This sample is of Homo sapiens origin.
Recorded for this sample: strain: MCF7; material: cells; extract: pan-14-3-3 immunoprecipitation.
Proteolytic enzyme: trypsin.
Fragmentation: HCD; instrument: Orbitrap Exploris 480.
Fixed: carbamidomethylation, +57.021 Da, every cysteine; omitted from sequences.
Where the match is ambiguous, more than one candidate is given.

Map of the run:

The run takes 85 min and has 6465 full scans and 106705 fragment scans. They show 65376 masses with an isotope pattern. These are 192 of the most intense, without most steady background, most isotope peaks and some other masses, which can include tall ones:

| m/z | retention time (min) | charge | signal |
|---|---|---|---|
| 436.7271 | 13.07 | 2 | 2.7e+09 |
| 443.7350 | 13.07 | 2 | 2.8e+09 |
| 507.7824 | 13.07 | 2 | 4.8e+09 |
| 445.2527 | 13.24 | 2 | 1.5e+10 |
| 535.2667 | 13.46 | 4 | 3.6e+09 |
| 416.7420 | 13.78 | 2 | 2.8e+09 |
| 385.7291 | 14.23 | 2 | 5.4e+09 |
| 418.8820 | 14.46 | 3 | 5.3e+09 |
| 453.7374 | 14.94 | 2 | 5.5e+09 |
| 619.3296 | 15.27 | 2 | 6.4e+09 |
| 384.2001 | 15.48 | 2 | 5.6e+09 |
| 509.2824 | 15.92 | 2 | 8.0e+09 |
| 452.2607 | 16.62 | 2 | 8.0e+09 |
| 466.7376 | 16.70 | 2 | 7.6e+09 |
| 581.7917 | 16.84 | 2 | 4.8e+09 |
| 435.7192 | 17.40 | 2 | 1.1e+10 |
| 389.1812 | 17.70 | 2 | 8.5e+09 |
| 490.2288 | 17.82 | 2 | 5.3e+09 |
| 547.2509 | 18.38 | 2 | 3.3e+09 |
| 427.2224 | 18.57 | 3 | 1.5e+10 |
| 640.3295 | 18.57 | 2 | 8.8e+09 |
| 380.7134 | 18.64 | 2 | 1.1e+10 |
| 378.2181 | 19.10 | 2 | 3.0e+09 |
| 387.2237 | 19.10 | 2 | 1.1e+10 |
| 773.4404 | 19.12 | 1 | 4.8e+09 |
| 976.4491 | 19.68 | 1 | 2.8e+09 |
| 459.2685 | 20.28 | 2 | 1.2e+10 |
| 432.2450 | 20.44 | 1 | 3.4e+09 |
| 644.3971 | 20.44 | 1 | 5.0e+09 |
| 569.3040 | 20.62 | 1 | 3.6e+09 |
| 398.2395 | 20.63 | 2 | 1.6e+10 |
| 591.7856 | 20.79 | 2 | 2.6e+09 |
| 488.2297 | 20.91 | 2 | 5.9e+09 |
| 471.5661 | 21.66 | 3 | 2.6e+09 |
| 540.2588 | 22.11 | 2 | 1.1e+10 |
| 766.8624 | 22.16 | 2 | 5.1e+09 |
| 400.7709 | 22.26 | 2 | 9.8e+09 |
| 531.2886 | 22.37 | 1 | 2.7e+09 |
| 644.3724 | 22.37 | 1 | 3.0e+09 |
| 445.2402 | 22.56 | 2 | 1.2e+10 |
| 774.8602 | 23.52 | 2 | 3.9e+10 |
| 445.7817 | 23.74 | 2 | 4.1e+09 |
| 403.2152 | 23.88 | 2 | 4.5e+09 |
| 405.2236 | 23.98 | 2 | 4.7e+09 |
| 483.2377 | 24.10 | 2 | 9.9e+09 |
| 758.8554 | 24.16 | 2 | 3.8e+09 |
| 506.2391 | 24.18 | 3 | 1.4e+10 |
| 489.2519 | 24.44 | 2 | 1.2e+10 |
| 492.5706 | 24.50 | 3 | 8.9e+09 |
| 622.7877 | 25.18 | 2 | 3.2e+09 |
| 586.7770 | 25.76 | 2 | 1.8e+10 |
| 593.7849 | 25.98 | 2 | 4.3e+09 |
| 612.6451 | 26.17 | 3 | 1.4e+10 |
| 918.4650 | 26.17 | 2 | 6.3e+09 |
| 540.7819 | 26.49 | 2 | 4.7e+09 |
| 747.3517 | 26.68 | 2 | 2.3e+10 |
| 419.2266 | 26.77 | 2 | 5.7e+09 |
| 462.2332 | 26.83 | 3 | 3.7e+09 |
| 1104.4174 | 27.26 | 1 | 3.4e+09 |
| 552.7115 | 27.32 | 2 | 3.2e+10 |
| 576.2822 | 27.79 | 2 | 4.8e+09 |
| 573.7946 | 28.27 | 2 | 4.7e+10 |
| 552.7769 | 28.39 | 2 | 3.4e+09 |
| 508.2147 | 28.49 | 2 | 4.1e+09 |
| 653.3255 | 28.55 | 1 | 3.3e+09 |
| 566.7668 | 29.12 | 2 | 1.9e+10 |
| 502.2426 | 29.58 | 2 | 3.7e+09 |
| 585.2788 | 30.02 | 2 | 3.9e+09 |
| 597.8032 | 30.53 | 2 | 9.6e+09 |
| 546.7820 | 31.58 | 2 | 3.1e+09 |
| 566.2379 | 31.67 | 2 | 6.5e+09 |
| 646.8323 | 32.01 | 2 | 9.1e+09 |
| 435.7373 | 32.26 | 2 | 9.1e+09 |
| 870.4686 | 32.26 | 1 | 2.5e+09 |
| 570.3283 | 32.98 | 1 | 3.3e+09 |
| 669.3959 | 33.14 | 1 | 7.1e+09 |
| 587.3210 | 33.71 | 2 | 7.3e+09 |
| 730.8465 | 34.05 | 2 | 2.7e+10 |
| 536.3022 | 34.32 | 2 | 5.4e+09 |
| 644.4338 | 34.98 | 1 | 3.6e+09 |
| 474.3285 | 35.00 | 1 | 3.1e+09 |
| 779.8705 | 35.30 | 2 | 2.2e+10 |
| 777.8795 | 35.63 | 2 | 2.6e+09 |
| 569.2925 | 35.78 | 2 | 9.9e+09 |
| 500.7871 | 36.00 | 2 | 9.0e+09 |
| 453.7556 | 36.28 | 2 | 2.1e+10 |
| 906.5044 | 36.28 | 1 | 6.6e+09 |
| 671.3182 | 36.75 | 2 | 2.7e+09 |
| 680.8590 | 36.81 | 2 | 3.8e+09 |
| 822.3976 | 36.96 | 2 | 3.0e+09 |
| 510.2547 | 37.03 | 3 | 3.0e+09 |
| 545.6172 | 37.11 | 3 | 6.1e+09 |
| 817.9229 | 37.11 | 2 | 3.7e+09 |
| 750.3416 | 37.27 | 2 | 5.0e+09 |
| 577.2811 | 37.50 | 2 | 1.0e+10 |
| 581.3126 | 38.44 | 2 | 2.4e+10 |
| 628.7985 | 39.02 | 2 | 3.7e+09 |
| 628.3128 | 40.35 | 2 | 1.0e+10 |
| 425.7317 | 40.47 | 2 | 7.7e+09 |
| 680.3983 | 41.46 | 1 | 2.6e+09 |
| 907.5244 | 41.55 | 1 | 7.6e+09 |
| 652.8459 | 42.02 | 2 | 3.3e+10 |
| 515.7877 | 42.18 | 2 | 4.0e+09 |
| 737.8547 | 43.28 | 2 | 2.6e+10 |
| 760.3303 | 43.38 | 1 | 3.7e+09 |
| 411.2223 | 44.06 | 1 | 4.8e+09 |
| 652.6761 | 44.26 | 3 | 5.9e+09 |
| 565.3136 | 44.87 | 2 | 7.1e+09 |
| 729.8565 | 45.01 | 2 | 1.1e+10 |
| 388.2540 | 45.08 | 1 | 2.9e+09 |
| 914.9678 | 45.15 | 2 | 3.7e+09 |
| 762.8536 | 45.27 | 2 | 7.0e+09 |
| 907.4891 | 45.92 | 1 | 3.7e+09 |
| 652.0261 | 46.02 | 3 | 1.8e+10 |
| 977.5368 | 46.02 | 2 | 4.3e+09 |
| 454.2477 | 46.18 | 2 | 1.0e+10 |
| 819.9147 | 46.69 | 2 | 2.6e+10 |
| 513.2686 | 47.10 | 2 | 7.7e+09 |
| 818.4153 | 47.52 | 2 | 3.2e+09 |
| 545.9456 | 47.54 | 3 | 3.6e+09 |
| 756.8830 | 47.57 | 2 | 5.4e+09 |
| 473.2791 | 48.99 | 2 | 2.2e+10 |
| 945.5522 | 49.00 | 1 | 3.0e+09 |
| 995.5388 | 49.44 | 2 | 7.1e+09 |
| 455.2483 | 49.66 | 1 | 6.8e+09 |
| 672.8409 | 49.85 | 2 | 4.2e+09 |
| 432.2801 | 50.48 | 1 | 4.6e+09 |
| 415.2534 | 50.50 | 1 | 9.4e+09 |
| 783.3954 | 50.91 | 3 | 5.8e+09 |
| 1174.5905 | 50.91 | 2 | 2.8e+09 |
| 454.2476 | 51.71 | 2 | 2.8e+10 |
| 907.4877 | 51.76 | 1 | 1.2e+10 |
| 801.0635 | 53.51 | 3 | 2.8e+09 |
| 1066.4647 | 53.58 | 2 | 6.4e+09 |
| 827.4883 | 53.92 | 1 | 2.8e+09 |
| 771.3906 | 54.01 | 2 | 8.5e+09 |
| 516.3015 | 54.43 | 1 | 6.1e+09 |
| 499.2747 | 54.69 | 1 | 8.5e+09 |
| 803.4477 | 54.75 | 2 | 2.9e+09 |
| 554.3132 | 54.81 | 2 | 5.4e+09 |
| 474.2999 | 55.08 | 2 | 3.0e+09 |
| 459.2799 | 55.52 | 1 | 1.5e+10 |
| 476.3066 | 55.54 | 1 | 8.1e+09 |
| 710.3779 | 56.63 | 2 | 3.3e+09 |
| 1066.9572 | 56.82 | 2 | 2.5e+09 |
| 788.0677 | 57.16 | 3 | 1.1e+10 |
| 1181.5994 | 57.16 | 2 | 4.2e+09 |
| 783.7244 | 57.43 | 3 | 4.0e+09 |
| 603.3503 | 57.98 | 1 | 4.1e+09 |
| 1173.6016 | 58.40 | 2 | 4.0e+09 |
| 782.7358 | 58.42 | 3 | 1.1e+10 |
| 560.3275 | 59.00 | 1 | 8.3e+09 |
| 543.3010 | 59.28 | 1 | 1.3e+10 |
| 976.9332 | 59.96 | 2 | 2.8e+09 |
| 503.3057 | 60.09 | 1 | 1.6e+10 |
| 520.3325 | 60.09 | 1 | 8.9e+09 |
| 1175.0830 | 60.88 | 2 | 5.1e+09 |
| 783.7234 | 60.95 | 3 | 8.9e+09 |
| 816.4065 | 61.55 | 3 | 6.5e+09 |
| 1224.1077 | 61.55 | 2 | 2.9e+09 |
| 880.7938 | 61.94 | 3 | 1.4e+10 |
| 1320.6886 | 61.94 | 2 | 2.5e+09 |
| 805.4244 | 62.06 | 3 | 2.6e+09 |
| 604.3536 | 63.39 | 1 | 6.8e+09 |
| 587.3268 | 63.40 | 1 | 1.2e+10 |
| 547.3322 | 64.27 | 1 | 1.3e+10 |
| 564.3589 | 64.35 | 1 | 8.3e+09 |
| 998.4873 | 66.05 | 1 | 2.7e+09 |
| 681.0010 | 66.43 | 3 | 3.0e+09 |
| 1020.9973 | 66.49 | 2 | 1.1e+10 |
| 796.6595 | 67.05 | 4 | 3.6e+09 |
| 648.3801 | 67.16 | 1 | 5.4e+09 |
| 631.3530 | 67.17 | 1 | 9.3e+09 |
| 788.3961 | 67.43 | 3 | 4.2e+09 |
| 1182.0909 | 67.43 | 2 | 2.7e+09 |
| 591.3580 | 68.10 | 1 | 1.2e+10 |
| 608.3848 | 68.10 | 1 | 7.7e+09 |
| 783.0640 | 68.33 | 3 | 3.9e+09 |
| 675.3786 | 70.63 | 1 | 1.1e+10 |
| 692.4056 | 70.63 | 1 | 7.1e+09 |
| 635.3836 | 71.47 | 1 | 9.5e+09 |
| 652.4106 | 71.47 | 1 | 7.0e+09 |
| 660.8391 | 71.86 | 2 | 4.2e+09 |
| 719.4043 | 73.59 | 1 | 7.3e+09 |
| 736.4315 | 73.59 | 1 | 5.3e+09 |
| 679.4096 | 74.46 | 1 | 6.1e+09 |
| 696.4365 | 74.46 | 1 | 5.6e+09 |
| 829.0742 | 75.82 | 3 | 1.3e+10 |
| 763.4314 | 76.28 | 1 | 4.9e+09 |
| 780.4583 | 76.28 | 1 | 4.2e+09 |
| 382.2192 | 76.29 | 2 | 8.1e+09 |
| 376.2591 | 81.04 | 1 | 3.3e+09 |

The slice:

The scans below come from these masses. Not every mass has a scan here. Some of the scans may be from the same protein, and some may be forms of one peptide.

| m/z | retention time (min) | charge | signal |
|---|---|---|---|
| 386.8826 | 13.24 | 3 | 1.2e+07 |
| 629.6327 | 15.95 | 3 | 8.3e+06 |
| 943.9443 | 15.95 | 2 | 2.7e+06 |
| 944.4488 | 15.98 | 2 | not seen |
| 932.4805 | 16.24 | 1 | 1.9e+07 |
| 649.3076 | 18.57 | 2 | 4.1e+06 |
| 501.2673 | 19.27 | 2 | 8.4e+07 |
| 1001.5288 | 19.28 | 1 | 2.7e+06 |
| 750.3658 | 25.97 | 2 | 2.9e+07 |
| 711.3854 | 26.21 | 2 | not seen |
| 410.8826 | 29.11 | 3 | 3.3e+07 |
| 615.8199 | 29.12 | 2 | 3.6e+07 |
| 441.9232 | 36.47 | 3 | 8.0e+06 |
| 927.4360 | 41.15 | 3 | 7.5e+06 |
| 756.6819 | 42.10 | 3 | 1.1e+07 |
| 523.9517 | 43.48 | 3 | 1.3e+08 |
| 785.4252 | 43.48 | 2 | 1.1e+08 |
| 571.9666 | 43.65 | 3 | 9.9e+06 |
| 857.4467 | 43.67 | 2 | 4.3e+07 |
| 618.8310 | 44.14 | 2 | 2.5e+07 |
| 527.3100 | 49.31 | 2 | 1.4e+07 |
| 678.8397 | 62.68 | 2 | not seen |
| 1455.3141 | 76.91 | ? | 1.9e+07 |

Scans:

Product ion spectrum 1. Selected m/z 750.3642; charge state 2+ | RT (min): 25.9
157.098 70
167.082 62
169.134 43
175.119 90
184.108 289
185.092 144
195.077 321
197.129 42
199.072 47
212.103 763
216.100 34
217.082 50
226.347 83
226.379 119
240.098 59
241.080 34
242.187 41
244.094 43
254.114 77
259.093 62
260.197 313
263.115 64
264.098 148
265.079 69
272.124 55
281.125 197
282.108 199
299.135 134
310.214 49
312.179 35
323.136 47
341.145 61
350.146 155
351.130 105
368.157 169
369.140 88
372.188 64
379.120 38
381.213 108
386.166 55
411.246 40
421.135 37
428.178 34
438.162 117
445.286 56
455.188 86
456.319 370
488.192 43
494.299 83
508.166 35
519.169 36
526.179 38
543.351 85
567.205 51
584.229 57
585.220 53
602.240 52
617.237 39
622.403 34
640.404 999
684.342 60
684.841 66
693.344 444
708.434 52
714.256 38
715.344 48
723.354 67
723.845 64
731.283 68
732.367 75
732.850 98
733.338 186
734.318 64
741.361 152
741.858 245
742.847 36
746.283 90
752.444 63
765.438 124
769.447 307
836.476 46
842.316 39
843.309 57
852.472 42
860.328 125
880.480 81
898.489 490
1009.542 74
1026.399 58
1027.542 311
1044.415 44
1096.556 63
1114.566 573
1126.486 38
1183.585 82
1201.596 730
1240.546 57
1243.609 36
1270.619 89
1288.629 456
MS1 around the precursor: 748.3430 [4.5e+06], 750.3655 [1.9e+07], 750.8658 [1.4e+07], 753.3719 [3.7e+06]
Likeliest peptide: NPSSSEEEPSPVLK
Est. probability: 99%
From: Isoform 5 of Synaptotagmin-like protein 2 (SYTL2, Q9HCH5-7) (or a close relative)
Annotation:
157.10	PS-CO internal
167.08	PS-H2O internal
169.13	PV-CO internal
184.11	a2
185.09	PS internal
195.08	b2-NH3
197.13	PV internal
199.07	SE-H2O internal
212.10	b2
217.08	SE internal
241.08	EE-H2O internal
242.19	y2-H2O
254.11	PSS-H2O internal
259.09	EE internal
260.20	y2
272.12	PSS internal
281.13	b3-H2O
282.11	b3-NH3
299.14	b3
310.21	PVL internal
368.16	b4-H2O
369.14	b4-NH3
381.21	PSPV internal
386.17	b4
455.19	b5-H2O
456.32	y4
494.30	PSPVL internal
543.35	y5
584.23	b6-H2O
585.22	b6-NH3
602.24	b6
640.40	y6
684.34	y13-H2O++
684.84	y13-H2O++ isotope
693.34	y13++
714.26	b7-NH3
731.28	b7
741.36	prec-H2O++
741.86	prec-NH3++
769.45	y7
842.32	b8-H2O
843.31	b8-NH3
860.33	b8
880.48	y8-H2O
898.49	y8
1026.40	b10-H2O
1027.54	y9
1044.42	b10
1096.56	y10-H2O
1114.57	y10
1183.59	y11-H2O
1201.60	y11
1240.55	b12
1270.62	y12-H2O
1288.63	y12

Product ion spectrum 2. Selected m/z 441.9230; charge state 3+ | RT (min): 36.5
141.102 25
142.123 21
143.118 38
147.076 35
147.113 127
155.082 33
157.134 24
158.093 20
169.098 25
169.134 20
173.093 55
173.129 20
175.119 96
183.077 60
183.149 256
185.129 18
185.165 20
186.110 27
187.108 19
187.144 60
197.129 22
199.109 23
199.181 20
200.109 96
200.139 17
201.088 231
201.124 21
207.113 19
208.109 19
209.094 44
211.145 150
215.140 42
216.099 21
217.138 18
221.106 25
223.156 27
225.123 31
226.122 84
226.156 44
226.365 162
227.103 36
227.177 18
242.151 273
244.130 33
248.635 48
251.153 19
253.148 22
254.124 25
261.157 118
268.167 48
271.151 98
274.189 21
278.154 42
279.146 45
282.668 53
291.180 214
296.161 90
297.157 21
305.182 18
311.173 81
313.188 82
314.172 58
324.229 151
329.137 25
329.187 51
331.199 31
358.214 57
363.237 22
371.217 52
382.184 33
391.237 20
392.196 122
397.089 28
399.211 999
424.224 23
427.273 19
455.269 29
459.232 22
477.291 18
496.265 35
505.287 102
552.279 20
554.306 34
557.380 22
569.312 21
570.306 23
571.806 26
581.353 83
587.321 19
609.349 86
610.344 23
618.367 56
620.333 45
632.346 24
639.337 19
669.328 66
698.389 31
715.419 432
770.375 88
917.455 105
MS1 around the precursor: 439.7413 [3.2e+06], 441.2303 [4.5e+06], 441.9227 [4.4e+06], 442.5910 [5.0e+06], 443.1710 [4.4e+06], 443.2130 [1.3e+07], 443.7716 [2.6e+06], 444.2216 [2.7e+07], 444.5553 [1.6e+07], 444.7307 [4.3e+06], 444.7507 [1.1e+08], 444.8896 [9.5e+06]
Likeliest peptide: NRQPIPLLMNK
Est. probability: 99%
From: Isoform 5 of Synaptotagmin-like protein 2 (SYTL2, Q9HCH5-7) (or a close relative)
Annotation:
147.11	y1
200.11	b3++
244.13	y2-NH3
248.64	b4++
253.15	y4++
254.12	b2-NH3
261.16	y2
271.15	b2
305.18	b5++
324.23	IPL internal
358.21	y6++
371.22	a3
382.18	b3-NH3
392.20	y3
399.21	b3
455.27	PLLM internal
496.27	b4
505.29	y4
569.31	PLLMN internal
581.35	a5
609.35	b5
618.37	y5
698.39	y6-NH3
715.42	y6

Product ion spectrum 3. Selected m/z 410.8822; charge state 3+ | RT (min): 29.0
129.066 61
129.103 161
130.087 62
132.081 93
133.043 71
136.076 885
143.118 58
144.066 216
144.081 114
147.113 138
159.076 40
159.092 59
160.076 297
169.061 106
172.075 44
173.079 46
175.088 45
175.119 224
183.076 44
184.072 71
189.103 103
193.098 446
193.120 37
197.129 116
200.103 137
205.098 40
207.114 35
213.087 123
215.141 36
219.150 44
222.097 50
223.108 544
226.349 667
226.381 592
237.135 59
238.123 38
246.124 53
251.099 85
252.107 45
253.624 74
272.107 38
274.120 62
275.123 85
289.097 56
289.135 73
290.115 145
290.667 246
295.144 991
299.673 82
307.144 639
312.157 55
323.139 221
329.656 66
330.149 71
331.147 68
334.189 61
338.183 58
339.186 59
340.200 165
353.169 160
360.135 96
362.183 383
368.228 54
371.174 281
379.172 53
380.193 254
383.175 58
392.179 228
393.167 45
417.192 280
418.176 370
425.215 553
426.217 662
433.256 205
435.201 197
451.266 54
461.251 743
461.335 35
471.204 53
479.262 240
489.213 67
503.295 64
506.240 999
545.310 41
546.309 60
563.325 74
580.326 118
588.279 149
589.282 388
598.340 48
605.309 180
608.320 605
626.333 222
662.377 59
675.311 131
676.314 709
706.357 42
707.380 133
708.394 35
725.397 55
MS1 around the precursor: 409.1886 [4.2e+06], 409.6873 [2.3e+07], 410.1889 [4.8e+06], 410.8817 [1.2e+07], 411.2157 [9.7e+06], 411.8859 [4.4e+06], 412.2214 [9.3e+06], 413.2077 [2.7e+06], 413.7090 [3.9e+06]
Likeliest peptide: ELHVFVAQCK
Est. probability: 99%
From: Isoform 5 of Synaptotagmin-like protein 2 (SYTL2, Q9HCH5-7) (or a close relative)
Annotation:
129.10	y1-H2O
130.09	y1-NH3
133.04	imm. C(cam)
147.11	y1
215.14	a2
253.62	y4++
289.14	y2-H2O
290.12	y2-NH3
307.14	y2
360.14	AQC internal
362.18	b3-H2O
380.19	b3
417.19	y3-H2O
418.18	y3-NH3
435.20	y3
451.27	a4
461.25	b4-H2O
479.26	b4
489.21	y4-NH3
506.24	y4
588.28	y5-NH3
605.31	y5
608.32	b5-H2O
626.33	b5
725.40	b6

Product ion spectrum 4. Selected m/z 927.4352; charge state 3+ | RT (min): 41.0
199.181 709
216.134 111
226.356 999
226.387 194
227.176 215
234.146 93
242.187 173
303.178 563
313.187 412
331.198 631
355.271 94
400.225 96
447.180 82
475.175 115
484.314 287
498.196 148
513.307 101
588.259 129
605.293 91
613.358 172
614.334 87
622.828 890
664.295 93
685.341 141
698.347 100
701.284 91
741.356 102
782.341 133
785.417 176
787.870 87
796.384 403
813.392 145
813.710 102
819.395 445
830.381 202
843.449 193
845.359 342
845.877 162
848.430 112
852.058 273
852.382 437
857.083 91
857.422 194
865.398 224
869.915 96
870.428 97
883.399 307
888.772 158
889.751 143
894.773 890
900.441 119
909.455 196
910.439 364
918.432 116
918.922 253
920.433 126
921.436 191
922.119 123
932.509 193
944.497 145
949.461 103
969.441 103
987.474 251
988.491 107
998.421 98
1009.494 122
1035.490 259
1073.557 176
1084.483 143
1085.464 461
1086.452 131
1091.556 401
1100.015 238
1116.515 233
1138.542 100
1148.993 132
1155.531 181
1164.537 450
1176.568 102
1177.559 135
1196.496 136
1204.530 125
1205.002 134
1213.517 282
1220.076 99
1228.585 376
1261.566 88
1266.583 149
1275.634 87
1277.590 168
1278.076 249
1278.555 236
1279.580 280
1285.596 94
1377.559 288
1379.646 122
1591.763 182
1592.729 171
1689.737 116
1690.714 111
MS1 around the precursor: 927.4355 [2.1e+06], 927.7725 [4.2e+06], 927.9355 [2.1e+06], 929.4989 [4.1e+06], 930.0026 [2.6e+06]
Likeliest peptide: LLKEETETFPSKYESDTGNLS(ph)PSK
Est. probability: 98%
From: Isoform 5 of Synaptotagmin-like protein 2 (SYTL2, Q9HCH5-7) (or a close relative)
Annotation:
199.18	a2
216.13	y2-H2O
227.18	b2
234.15	y2
242.19	LK internal
313.19	y3-H2O
331.20	y3
355.27	b3
400.23	y4-H3PO4
484.31	b4
498.20	y4
513.31	y5-H3PO4
605.29	PSKYE internal
613.36	b5
782.34	y7
785.42	y8-H3PO4
796.38	y15-H3PO4++
843.45	b7
845.36	y15++
848.43	b14++
865.40	y8-H2O
869.92	y16-H3PO4++
883.40	y8
894.77	prec-H3PO4+++
900.44	y9-H3PO4
918.92	y16++
920.43	y17-H3PO4++
921.44	prec-H2O+++
944.50	b8
949.46	b16++
969.44	y17++
987.47	y10-H3PO4
998.42	y9
1035.49	y19-H3PO4++
1073.56	b9-H2O
1084.48	y19++
1085.46	y10
1091.56	b9
1100.02	y20-H3PO4++
1116.52	y11-H3PO4
1148.99	y20++
1164.54	y21-H3PO4++
1176.57	b21-H3PO4++
1196.50	y11-H2O
1204.53	y21-H2O++
1205.00	y21-NH3++
1213.52	y21++
1228.59	y22-H3PO4++
1275.63	b11
1277.59	y22++
1279.58	y12-H3PO4
1377.56	y12
1591.76	y15-H3PO4
1689.74	y15

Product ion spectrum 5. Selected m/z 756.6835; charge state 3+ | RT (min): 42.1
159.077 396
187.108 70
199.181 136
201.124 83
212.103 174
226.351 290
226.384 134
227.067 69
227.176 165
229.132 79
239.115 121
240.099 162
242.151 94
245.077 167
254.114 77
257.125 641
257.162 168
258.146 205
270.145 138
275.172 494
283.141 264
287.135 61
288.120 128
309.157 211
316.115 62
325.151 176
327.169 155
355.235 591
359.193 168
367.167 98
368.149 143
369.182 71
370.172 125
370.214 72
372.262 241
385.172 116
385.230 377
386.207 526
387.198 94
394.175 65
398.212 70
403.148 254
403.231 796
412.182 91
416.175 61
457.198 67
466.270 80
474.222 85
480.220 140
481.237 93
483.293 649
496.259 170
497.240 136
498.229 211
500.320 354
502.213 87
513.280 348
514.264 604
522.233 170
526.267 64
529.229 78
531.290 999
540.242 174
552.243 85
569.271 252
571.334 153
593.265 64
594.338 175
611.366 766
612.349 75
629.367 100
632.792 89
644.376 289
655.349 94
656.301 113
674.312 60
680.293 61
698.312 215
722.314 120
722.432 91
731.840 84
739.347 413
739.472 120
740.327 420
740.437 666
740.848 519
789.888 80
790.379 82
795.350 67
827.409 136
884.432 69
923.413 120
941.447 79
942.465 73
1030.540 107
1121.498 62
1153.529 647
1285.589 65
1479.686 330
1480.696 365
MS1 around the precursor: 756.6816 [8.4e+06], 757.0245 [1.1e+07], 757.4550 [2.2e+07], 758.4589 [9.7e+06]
Likeliest peptide: SAEDVSTVPTQPDNPFSHPDK
Est. probability: 90%
From: Isoform 5 of Synaptotagmin-like protein 2 (SYTL2, Q9HCH5-7) (or a close relative)
Annotation:
159.08	b2
283.14	y5-H2O++
288.12	b3
359.19	y3
403.15	b4
474.22	a5
496.26	y4
502.21	b5
632.79	y11-NH3++
731.84	y13-NH3++
789.89	y14++
827.41	y7
941.45	y8
1153.53	y10
1479.69	y13
1480.70	y13 isotope

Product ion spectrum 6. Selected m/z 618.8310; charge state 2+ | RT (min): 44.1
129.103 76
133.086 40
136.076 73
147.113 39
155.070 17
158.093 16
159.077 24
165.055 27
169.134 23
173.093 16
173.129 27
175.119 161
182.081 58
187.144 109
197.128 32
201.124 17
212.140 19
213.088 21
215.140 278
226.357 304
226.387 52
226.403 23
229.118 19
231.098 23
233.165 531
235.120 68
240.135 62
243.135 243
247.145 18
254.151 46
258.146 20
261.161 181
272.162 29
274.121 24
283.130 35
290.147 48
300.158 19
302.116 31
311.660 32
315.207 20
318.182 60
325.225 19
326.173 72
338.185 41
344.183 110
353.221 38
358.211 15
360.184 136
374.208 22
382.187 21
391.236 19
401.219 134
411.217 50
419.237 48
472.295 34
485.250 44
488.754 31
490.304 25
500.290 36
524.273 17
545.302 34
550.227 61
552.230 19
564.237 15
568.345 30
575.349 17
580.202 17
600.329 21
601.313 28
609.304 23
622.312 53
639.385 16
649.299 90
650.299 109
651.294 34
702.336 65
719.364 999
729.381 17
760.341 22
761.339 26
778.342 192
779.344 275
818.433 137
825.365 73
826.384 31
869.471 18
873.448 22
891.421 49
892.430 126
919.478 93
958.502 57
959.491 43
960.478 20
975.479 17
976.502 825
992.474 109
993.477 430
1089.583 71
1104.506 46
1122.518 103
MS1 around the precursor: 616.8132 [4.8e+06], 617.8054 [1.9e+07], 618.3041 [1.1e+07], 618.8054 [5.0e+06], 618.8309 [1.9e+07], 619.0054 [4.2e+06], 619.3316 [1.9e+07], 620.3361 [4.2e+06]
Likeliest peptide: FLGTVPHFYR
Est. probability: 99%
From: Isoform 5 of Synaptotagmin-like protein 2 (SYTL2, Q9HCH5-7) (or a close relative)
Annotation:
136.08	imm. Y
158.09	y1-NH3
159.08	GT internal
169.13	VP-CO internal
173.13	TV-CO internal
175.12	y1
197.13	VP internal
201.12	TV internal
233.17	a2
235.12	PH internal
240.14	GTV-H2O internal
254.15	LGT-H2O internal
258.15	GTV internal
261.16	b2
272.16	LGT internal
318.18	b3
338.19	y2
360.18	y5++
382.19	PHF internal
401.22	b4-H2O
485.25	y3
488.75	y8++
500.29	b5-H2O
545.30	y9++
622.31	y4
702.34	y5-NH3
719.36	y5
818.43	y6
919.48	y7
976.50	y8
1089.58	y9

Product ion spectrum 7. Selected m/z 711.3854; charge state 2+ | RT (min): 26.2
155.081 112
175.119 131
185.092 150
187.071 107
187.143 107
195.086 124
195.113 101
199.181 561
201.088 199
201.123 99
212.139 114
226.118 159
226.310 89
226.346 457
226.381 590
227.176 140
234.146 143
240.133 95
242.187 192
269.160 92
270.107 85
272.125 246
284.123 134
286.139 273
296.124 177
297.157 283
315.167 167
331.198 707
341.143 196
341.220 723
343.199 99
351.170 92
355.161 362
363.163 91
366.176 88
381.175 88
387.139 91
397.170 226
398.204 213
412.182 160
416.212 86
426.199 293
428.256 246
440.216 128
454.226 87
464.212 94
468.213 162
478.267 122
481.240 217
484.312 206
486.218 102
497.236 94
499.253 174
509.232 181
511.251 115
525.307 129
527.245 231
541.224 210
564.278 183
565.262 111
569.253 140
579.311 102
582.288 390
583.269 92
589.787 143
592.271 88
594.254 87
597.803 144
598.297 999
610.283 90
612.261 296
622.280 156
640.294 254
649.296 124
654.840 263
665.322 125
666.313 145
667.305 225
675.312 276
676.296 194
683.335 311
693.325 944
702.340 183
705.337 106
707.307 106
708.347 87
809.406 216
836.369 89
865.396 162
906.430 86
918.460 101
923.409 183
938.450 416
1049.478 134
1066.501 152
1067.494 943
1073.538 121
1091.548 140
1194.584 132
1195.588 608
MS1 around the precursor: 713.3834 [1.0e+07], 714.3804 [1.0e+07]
Against scan 4, this peptide measures about 1358.53 Da lighter. Recurring here: that scan's b2, b4, y2 and y3.
Likeliest peptide: LLKEETETFPSK
Est. probability: 90%
From: Isoform 5 of Synaptotagmin-like protein 2 (SYTL2, Q9HCH5-7) (or a close relative)
Annotation:
199.18	a2
227.18	b2
234.15	y2
331.20	y3
478.27	y4
484.31	b4
579.31	y5
589.79	y10-NH3++
598.30	y10++
654.84	y11++
809.41	y7
938.45	y8
1049.48	y9-H2O
1067.49	y9
1195.59	y10

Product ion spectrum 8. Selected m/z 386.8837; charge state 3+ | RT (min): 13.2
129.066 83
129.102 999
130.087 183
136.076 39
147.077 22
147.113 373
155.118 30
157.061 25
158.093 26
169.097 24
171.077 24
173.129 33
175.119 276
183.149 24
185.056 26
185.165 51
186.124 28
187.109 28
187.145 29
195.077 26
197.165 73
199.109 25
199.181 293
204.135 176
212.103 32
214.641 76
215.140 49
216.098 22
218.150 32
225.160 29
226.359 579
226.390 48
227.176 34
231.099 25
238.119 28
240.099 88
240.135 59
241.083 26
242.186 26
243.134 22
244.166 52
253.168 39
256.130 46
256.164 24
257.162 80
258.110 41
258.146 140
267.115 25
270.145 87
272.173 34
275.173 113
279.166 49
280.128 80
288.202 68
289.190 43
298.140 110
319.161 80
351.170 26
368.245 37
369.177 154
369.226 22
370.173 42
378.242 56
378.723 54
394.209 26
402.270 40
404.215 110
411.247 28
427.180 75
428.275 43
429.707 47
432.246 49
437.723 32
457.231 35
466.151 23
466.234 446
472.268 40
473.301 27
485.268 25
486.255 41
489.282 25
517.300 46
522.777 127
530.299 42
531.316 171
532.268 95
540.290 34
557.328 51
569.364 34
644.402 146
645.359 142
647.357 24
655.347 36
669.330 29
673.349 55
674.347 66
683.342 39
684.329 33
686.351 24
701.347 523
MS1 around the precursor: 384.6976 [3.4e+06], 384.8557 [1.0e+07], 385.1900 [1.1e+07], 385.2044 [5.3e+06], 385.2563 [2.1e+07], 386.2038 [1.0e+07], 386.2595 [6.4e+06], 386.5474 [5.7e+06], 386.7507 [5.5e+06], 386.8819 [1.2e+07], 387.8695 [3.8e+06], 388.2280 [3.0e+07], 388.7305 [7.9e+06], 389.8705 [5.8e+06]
Likeliest peptide: LIGSTEEPRR isolated at M+1
Est. probability: 99%
From: Isoform 5 of Synaptotagmin-like protein 2 (SYTL2, Q9HCH5-7) (or a close relative)
Annotation:
158.09	y1-NH3
175.12	y1
199.18	a2
214.64	y3++
227.18	b2
279.17	y4++
394.21	y6++
411.25	y3-NH3
428.28	y3
437.72	y7++
457.23	y8-H2O++
466.23	y8++
522.78	y9++
540.29	y4-NH3
669.33	y5-NH3
686.35	y5

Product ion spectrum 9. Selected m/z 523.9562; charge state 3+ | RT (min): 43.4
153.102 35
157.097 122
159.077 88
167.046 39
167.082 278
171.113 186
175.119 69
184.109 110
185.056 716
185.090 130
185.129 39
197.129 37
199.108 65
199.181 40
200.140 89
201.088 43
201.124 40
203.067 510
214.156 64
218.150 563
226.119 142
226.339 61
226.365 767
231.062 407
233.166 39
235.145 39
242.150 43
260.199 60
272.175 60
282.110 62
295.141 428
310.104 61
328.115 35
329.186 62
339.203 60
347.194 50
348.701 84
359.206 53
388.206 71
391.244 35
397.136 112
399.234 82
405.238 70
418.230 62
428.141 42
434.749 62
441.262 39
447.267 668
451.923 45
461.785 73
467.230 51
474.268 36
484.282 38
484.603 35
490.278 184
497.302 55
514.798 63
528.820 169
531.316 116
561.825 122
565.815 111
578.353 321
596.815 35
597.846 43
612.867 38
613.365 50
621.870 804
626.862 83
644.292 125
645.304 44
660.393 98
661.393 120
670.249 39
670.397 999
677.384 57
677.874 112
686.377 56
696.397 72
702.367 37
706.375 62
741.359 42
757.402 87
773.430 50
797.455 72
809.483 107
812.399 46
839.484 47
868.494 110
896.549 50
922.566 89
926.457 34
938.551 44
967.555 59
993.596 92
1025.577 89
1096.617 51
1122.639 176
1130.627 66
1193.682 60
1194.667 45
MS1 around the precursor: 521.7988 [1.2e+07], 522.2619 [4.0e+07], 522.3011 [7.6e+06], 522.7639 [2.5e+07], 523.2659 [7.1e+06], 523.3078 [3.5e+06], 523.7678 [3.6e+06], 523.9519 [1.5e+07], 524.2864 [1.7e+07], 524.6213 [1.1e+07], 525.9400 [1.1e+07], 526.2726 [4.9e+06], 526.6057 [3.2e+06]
Likeliest peptide: TPQLYVAHEIGTIK
Est. probability: 90%
From: Isoform 5 of Synaptotagmin-like protein 2 (SYTL2, Q9HCH5-7) (or a close relative)
Annotation:
171.11	a2
199.11	b2
201.12	y4-NH3++
260.20	y2
399.23	y7++
434.75	y8++
484.28	y9++
490.28	y13+++
565.82	y10++
596.82	b11-NH3++
660.39	y6
677.38	y12-H2O++
677.87	y12-NH3++
686.38	y12++
773.43	b7
797.46	y7
868.49	y8
967.56	y9
1130.63	y10

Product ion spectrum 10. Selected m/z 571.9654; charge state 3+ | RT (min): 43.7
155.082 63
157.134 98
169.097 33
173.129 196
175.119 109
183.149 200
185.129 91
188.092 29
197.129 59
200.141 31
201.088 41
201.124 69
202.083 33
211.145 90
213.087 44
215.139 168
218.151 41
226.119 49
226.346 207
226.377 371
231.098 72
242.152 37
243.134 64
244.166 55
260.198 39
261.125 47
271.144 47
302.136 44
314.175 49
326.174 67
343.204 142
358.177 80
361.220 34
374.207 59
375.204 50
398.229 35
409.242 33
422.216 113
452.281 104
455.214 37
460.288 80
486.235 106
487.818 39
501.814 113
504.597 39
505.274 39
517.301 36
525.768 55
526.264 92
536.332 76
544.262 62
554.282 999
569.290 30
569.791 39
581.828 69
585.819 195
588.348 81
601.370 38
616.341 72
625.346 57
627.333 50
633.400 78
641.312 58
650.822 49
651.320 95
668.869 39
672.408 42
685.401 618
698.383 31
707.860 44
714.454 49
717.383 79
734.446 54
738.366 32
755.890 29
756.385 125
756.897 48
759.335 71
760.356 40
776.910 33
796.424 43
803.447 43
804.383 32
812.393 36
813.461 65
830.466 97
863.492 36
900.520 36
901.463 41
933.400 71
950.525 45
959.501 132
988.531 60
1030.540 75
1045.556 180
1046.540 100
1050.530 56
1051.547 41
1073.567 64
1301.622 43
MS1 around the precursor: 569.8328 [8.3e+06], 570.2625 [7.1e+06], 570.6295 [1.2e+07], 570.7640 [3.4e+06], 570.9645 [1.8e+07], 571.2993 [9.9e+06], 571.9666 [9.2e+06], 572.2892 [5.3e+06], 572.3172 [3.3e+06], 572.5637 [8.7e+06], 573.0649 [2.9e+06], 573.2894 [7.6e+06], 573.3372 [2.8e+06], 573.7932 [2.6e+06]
Likeliest peptide: EITEAPPYQPQVSVR
Est. probability: 99%
From: Isoform 5 of Synaptotagmin-like protein 2 (SYTL2, Q9HCH5-7) (or a close relative)
Annotation:
175.12	y1
215.14	a2
243.13	b2
302.14	TEA internal
326.17	b3-H2O
343.20	y6++
358.18	PPY internal
361.22	y3
398.23	y7-H2O++
455.21	b4-H2O
460.29	y4
486.24	PPYQ internal
544.26	b5
585.82	y10++
588.35	y5
641.31	b6
685.40	y6
738.37	b7
813.46	y7
959.50	y8-NH3
1073.57	y9

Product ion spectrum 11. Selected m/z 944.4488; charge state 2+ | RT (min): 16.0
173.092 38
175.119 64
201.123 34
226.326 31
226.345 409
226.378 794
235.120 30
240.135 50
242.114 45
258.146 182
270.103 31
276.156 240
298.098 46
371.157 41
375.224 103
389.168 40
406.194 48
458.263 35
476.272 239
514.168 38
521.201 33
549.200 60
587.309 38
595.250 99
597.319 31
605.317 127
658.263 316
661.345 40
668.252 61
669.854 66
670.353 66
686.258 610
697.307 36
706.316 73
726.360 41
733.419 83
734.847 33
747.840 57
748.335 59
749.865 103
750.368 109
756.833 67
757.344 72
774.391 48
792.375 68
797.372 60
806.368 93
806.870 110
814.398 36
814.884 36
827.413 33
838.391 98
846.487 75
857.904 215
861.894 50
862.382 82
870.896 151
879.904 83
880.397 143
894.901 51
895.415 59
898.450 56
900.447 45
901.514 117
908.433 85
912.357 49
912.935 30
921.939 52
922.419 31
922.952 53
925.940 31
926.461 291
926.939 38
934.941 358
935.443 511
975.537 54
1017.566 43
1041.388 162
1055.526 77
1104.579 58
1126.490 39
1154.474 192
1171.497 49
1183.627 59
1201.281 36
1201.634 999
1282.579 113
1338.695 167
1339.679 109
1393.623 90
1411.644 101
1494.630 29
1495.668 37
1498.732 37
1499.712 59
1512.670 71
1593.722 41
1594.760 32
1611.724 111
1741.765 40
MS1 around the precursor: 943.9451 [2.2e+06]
Likeliest peptide: ATSECHPEELKETVEK isolated at M+1
Est. probability: 99%
From: Isoform 5 of Synaptotagmin-like protein 2 (SYTL2, Q9HCH5-7) (or a close relative)
Annotation:
173.09	b2
201.12	TV internal
235.12	HP internal
242.11	b3-H2O
258.15	y2-H2O
270.10	CH-CO internal
276.16	y2
298.10	CH internal
371.16	b4-H2O
375.22	y3
389.17	b4
458.26	y4-H2O
476.27	y4
521.20	b9++
549.20	b5
587.31	y5-H2O
605.32	y5
658.26	a6
661.35	y11-NH3++
668.25	b6-H2O
669.85	y11++
670.35	y11++ isotope
686.26	b6
697.31	b12-H2O++
706.32	b12++
733.42	y6
747.84	b13-H2O++
748.34	b13-NH3++
749.87	y12++
750.37	y12++ isotope
756.83	b13++
797.37	b14-H2O++
806.37	b14++
806.87	b14++ isotope
814.40	y13++
846.49	y7
857.90	y14++
861.89	b15-H2O++
862.38	b15-NH3++
870.90	b15++
908.43	y15++
912.36	b8
934.94	prec-H2O++
935.44	prec-NH3++
975.54	y8
1041.39	b9
1104.58	y9
1126.49	a10
1154.47	b10
1183.63	y10-H2O
1201.63	y10
1282.58	b11
1338.70	y11
1393.62	b12-H2O
1498.73	y12
1512.67	b13
1593.72	b14-H2O
1611.72	b14

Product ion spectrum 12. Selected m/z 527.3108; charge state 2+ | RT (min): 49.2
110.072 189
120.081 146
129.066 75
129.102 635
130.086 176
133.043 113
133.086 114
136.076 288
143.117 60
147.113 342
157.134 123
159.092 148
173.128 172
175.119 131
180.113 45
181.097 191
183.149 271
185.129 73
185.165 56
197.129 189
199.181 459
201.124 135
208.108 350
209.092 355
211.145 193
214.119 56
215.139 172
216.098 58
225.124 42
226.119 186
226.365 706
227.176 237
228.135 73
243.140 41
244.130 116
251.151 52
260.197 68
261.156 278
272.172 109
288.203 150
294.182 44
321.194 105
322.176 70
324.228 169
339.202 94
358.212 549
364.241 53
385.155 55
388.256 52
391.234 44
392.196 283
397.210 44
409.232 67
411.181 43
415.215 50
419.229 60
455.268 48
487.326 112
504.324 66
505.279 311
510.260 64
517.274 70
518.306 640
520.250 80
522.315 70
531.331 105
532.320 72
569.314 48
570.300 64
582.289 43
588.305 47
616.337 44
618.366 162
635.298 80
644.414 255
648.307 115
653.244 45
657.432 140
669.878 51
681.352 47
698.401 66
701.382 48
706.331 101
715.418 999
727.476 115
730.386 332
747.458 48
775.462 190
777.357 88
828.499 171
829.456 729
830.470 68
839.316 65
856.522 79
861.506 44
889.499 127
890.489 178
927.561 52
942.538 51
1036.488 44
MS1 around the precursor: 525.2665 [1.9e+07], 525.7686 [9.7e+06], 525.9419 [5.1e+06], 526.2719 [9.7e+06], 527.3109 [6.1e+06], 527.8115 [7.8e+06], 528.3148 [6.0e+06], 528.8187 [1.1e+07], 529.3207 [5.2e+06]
Relative to scan 2, this peptide measures about 270.14 Da lighter. The peaks in common include scan 2's y1, y2, y3, y4, y5, y6 and y6++. Shifted by that mass: scan 2's b4 to 226.12 (b2 here), b5 to 339.20 (b3 here).
Likeliest peptide: QPIPLLMNK
Est. probability: 99%
From: Isoform 5 of Synaptotagmin-like protein 2 (SYTL2, Q9HCH5-7) (or a close relative)
Annotation:
129.10	y1-H2O
130.09	y1-NH3
147.11	y1
183.15	PI-CO internal
199.18	LL-CO internal
208.11	b2-H2O
209.09	b2-NH3
211.15	PI internal
226.12	b2
227.18	LL internal
244.13	y2-NH3
261.16	y2
321.19	b3-H2O
322.18	b3-NH3
324.23	IPL internal
339.20	b3
358.21	y6++
392.20	y3
419.23	b4-NH3
455.27	PLLM internal
505.28	y4
518.31	prec-H2O++
531.33	b5-H2O
569.31	PLLMN internal
618.37	y5
644.41	b6-H2O
715.42	y6
828.50	y7
889.50	b8-H2O
890.49	b8-NH3

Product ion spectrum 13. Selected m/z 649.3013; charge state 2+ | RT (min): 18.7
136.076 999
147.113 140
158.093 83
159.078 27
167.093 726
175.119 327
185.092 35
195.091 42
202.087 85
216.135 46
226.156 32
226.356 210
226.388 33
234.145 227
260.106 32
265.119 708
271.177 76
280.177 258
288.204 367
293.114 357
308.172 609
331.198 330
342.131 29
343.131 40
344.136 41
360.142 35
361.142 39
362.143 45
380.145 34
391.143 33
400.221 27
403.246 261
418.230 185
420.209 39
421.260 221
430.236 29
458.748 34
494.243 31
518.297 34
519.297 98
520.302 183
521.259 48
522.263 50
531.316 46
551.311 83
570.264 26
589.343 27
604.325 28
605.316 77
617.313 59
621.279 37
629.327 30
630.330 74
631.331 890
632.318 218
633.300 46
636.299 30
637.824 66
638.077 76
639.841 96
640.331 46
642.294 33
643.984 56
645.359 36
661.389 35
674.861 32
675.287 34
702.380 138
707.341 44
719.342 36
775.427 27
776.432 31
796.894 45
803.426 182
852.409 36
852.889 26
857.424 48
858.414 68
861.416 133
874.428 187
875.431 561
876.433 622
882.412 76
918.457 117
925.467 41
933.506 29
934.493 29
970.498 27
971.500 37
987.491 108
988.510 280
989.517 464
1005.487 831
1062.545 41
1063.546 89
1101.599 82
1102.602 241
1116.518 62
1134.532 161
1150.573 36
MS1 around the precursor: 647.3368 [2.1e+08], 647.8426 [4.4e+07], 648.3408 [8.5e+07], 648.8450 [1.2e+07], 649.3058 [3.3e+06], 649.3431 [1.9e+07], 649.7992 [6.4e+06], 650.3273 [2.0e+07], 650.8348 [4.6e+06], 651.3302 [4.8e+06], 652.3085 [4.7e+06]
Likeliest peptide: YESDTGNLSPSK
Est. probability: 99%
From: Isoform 5 of Synaptotagmin-like protein 2 (SYTL2, Q9HCH5-7) (or a close relative)
Annotation:
136.08	imm. Y
147.11	y1
216.14	y2-H2O
234.15	y2
265.12	a2
293.11	b2
331.20	y3
380.15	b3
400.22	y4-H2O
418.23	y4
494.24	y10-H2O++
531.32	y5
645.36	y6
702.38	y7
803.43	y8
918.46	y9
1005.49	y10
1116.52	y11-H2O
1134.53	y11

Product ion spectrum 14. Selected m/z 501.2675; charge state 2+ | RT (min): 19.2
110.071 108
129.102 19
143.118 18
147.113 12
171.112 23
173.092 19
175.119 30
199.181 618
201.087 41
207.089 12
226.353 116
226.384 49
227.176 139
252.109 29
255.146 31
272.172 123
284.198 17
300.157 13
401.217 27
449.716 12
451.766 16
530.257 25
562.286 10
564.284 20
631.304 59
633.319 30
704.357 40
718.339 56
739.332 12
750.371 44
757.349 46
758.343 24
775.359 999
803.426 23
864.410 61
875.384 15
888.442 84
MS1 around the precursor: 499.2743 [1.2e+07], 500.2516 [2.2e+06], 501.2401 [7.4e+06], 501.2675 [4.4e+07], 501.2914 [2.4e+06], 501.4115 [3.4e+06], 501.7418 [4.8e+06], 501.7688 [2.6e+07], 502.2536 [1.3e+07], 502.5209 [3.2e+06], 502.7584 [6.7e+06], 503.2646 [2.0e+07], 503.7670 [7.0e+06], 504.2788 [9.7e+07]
Likeliest peptide: LIGSTEEPR
Est. probability: 99%
From: Isoform 5 of Synaptotagmin-like protein 2 (SYTL2, Q9HCH5-7) (or a close relative)
Annotation:
143.12	IG-CO internal
171.11	IG internal
175.12	y1
199.18	a2
227.18	b2
255.15	y2-NH3
272.17	y2
284.20	b3
401.22	y3
530.26	y4
631.30	y5
718.34	y6
757.35	y7-H2O
775.36	y7
888.44	y8

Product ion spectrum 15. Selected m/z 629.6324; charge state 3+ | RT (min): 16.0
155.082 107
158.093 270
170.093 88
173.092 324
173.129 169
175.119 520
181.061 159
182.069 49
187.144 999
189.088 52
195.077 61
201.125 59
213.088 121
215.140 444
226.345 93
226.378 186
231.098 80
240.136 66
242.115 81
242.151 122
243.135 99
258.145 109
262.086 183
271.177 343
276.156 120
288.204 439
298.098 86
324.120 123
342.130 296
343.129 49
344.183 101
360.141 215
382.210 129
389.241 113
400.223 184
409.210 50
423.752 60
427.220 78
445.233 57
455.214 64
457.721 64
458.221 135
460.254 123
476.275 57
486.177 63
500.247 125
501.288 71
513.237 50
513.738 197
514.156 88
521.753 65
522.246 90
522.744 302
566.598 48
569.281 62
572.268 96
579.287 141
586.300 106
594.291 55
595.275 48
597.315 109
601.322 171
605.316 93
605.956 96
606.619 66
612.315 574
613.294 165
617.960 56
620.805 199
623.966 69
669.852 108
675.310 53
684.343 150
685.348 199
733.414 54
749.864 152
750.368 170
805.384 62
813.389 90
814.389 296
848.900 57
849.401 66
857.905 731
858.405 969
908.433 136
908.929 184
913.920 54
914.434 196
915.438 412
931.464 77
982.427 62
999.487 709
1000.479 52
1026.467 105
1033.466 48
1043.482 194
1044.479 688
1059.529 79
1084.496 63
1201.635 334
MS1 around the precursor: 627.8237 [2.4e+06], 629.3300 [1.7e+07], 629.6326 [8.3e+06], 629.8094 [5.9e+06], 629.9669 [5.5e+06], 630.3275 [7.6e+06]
Likeliest peptide: ATSECHPEELKETVEK
Est. probability: 99%
From: Isoform 5 of Synaptotagmin-like protein 2 (SYTL2, Q9HCH5-7) (or a close relative)
Annotation:
155.08	b2-H2O
173.09	b2
242.12	b3-H2O
258.15	y2-H2O
276.16	y2
423.75	y7++
476.28	y4
601.32	y10++
605.32	y5
605.96	y15+++
669.85	y11++
733.41	y6
749.86	y12++
750.37	y12++ isotope
805.38	y13-H2O++
814.39	y13++
848.90	y14-H2O++
849.40	y14-H2O++ isotope
857.91	y14++
858.41	y14++ isotope
908.43	y15++
908.93	y15++ isotope
1201.64	y10

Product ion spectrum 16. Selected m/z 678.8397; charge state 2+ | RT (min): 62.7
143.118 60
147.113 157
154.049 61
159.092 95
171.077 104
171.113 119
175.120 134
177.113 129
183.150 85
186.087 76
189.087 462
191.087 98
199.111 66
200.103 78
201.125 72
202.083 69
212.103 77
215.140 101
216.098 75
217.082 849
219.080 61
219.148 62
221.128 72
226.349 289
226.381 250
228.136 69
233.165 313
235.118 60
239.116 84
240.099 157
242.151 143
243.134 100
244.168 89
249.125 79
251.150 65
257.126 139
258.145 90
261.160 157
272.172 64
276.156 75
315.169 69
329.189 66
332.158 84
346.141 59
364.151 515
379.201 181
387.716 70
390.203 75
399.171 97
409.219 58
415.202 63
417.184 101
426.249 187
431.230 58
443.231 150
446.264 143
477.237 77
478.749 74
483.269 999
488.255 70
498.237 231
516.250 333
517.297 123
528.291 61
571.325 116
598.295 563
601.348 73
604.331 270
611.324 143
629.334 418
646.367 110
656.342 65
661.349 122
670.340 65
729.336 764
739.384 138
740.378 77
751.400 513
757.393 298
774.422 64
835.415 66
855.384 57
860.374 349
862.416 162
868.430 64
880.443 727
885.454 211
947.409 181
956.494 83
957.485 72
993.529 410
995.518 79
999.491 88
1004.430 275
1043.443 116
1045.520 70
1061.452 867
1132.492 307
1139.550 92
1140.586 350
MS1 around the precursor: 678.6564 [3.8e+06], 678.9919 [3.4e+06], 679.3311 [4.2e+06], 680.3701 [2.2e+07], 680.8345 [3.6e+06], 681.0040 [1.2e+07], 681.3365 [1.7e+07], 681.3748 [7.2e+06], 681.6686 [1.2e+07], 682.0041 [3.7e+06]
Likeliest peptide: SEFLEFSAGLEK
Est. probability: 99%
From: Isoform 5 of Synaptotagmin-like protein 2 (SYTL2, Q9HCH5-7) (or a close relative)
Annotation:
147.11	y1
189.09	a2
216.10	SAG internal
217.08	b2
242.15	AGL internal
258.15	y2-H2O
276.16	y2
346.14	b3-H2O
364.15	b3
390.20	EFL internal
446.26	y4
477.24	b4
517.30	y5
604.33	y6
751.40	y7
880.44	y8
993.53	y9
1140.59	y10

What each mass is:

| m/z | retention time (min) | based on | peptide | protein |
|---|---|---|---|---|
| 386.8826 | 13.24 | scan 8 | LIGSTEEPRR isolated at M+1 | SYTL2 (or a close relative) |
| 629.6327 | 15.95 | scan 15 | ATSECHPEELKETVEK | SYTL2 (or a close relative) |
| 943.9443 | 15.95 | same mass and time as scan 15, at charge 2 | ATSECHPEELKETVEK | SYTL2 (or a close relative) |
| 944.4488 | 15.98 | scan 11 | ATSECHPEELKETVEK isolated at M+1 | SYTL2 (or a close relative) |
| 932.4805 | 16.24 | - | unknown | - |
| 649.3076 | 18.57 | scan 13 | YESDTGNLSPSK | SYTL2 (or a close relative) |
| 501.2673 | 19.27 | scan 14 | LIGSTEEPR | SYTL2 (or a close relative) |
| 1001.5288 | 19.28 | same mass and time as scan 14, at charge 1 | LIGSTEEPR | SYTL2 (or a close relative) |
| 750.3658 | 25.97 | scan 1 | NPSSSEEEPSPVLK | SYTL2 (or a close relative) |
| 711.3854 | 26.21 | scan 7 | LLKEETETFPSK | SYTL2 (or a close relative) |
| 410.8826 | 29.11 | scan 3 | ELHVFVAQCK | SYTL2 (or a close relative) |
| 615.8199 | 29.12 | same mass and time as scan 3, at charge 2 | ELHVFVAQCK | SYTL2 (or a close relative) |
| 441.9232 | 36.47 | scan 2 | NRQPIPLLMNK | SYTL2 (or a close relative) |
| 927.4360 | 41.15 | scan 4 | LLKEETETFPSKYESDTGNLS(ph)PSK | SYTL2 (or a close relative) |
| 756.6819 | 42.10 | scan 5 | SAEDVSTVPTQPDNPFSHPDK | SYTL2 (or a close relative) |
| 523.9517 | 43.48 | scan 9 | TPQLYVAHEIGTIK | SYTL2 (or a close relative) |
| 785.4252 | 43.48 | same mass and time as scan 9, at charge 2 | TPQLYVAHEIGTIK | SYTL2 (or a close relative) |
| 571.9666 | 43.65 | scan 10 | EITEAPPYQPQVSVR | SYTL2 (or a close relative) |
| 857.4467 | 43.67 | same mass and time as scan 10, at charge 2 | EITEAPPYQPQVSVR | SYTL2 (or a close relative) |
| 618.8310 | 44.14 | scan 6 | FLGTVPHFYR | SYTL2 (or a close relative) |
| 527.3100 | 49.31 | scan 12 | QPIPLLMNK | SYTL2 (or a close relative) |
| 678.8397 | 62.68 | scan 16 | SEFLEFSAGLEK | SYTL2 (or a close relative) |
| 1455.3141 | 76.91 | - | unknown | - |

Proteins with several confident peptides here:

- Scans 1, 2, 3, 4, 5, 6, 7, 8, 9, 10, 11, 12, 13, 14, 15 and 16: 15 peptides of Isoform 5 of Synaptotagmin-like protein 2 (SYTL2, Q9HCH5-7). These scans cover residues 525-586, 607-621, 637-646, 697-710, 748-758, 806-819, 857-877 and 966-975 of its 1256 residues. Each could also come from a close relative.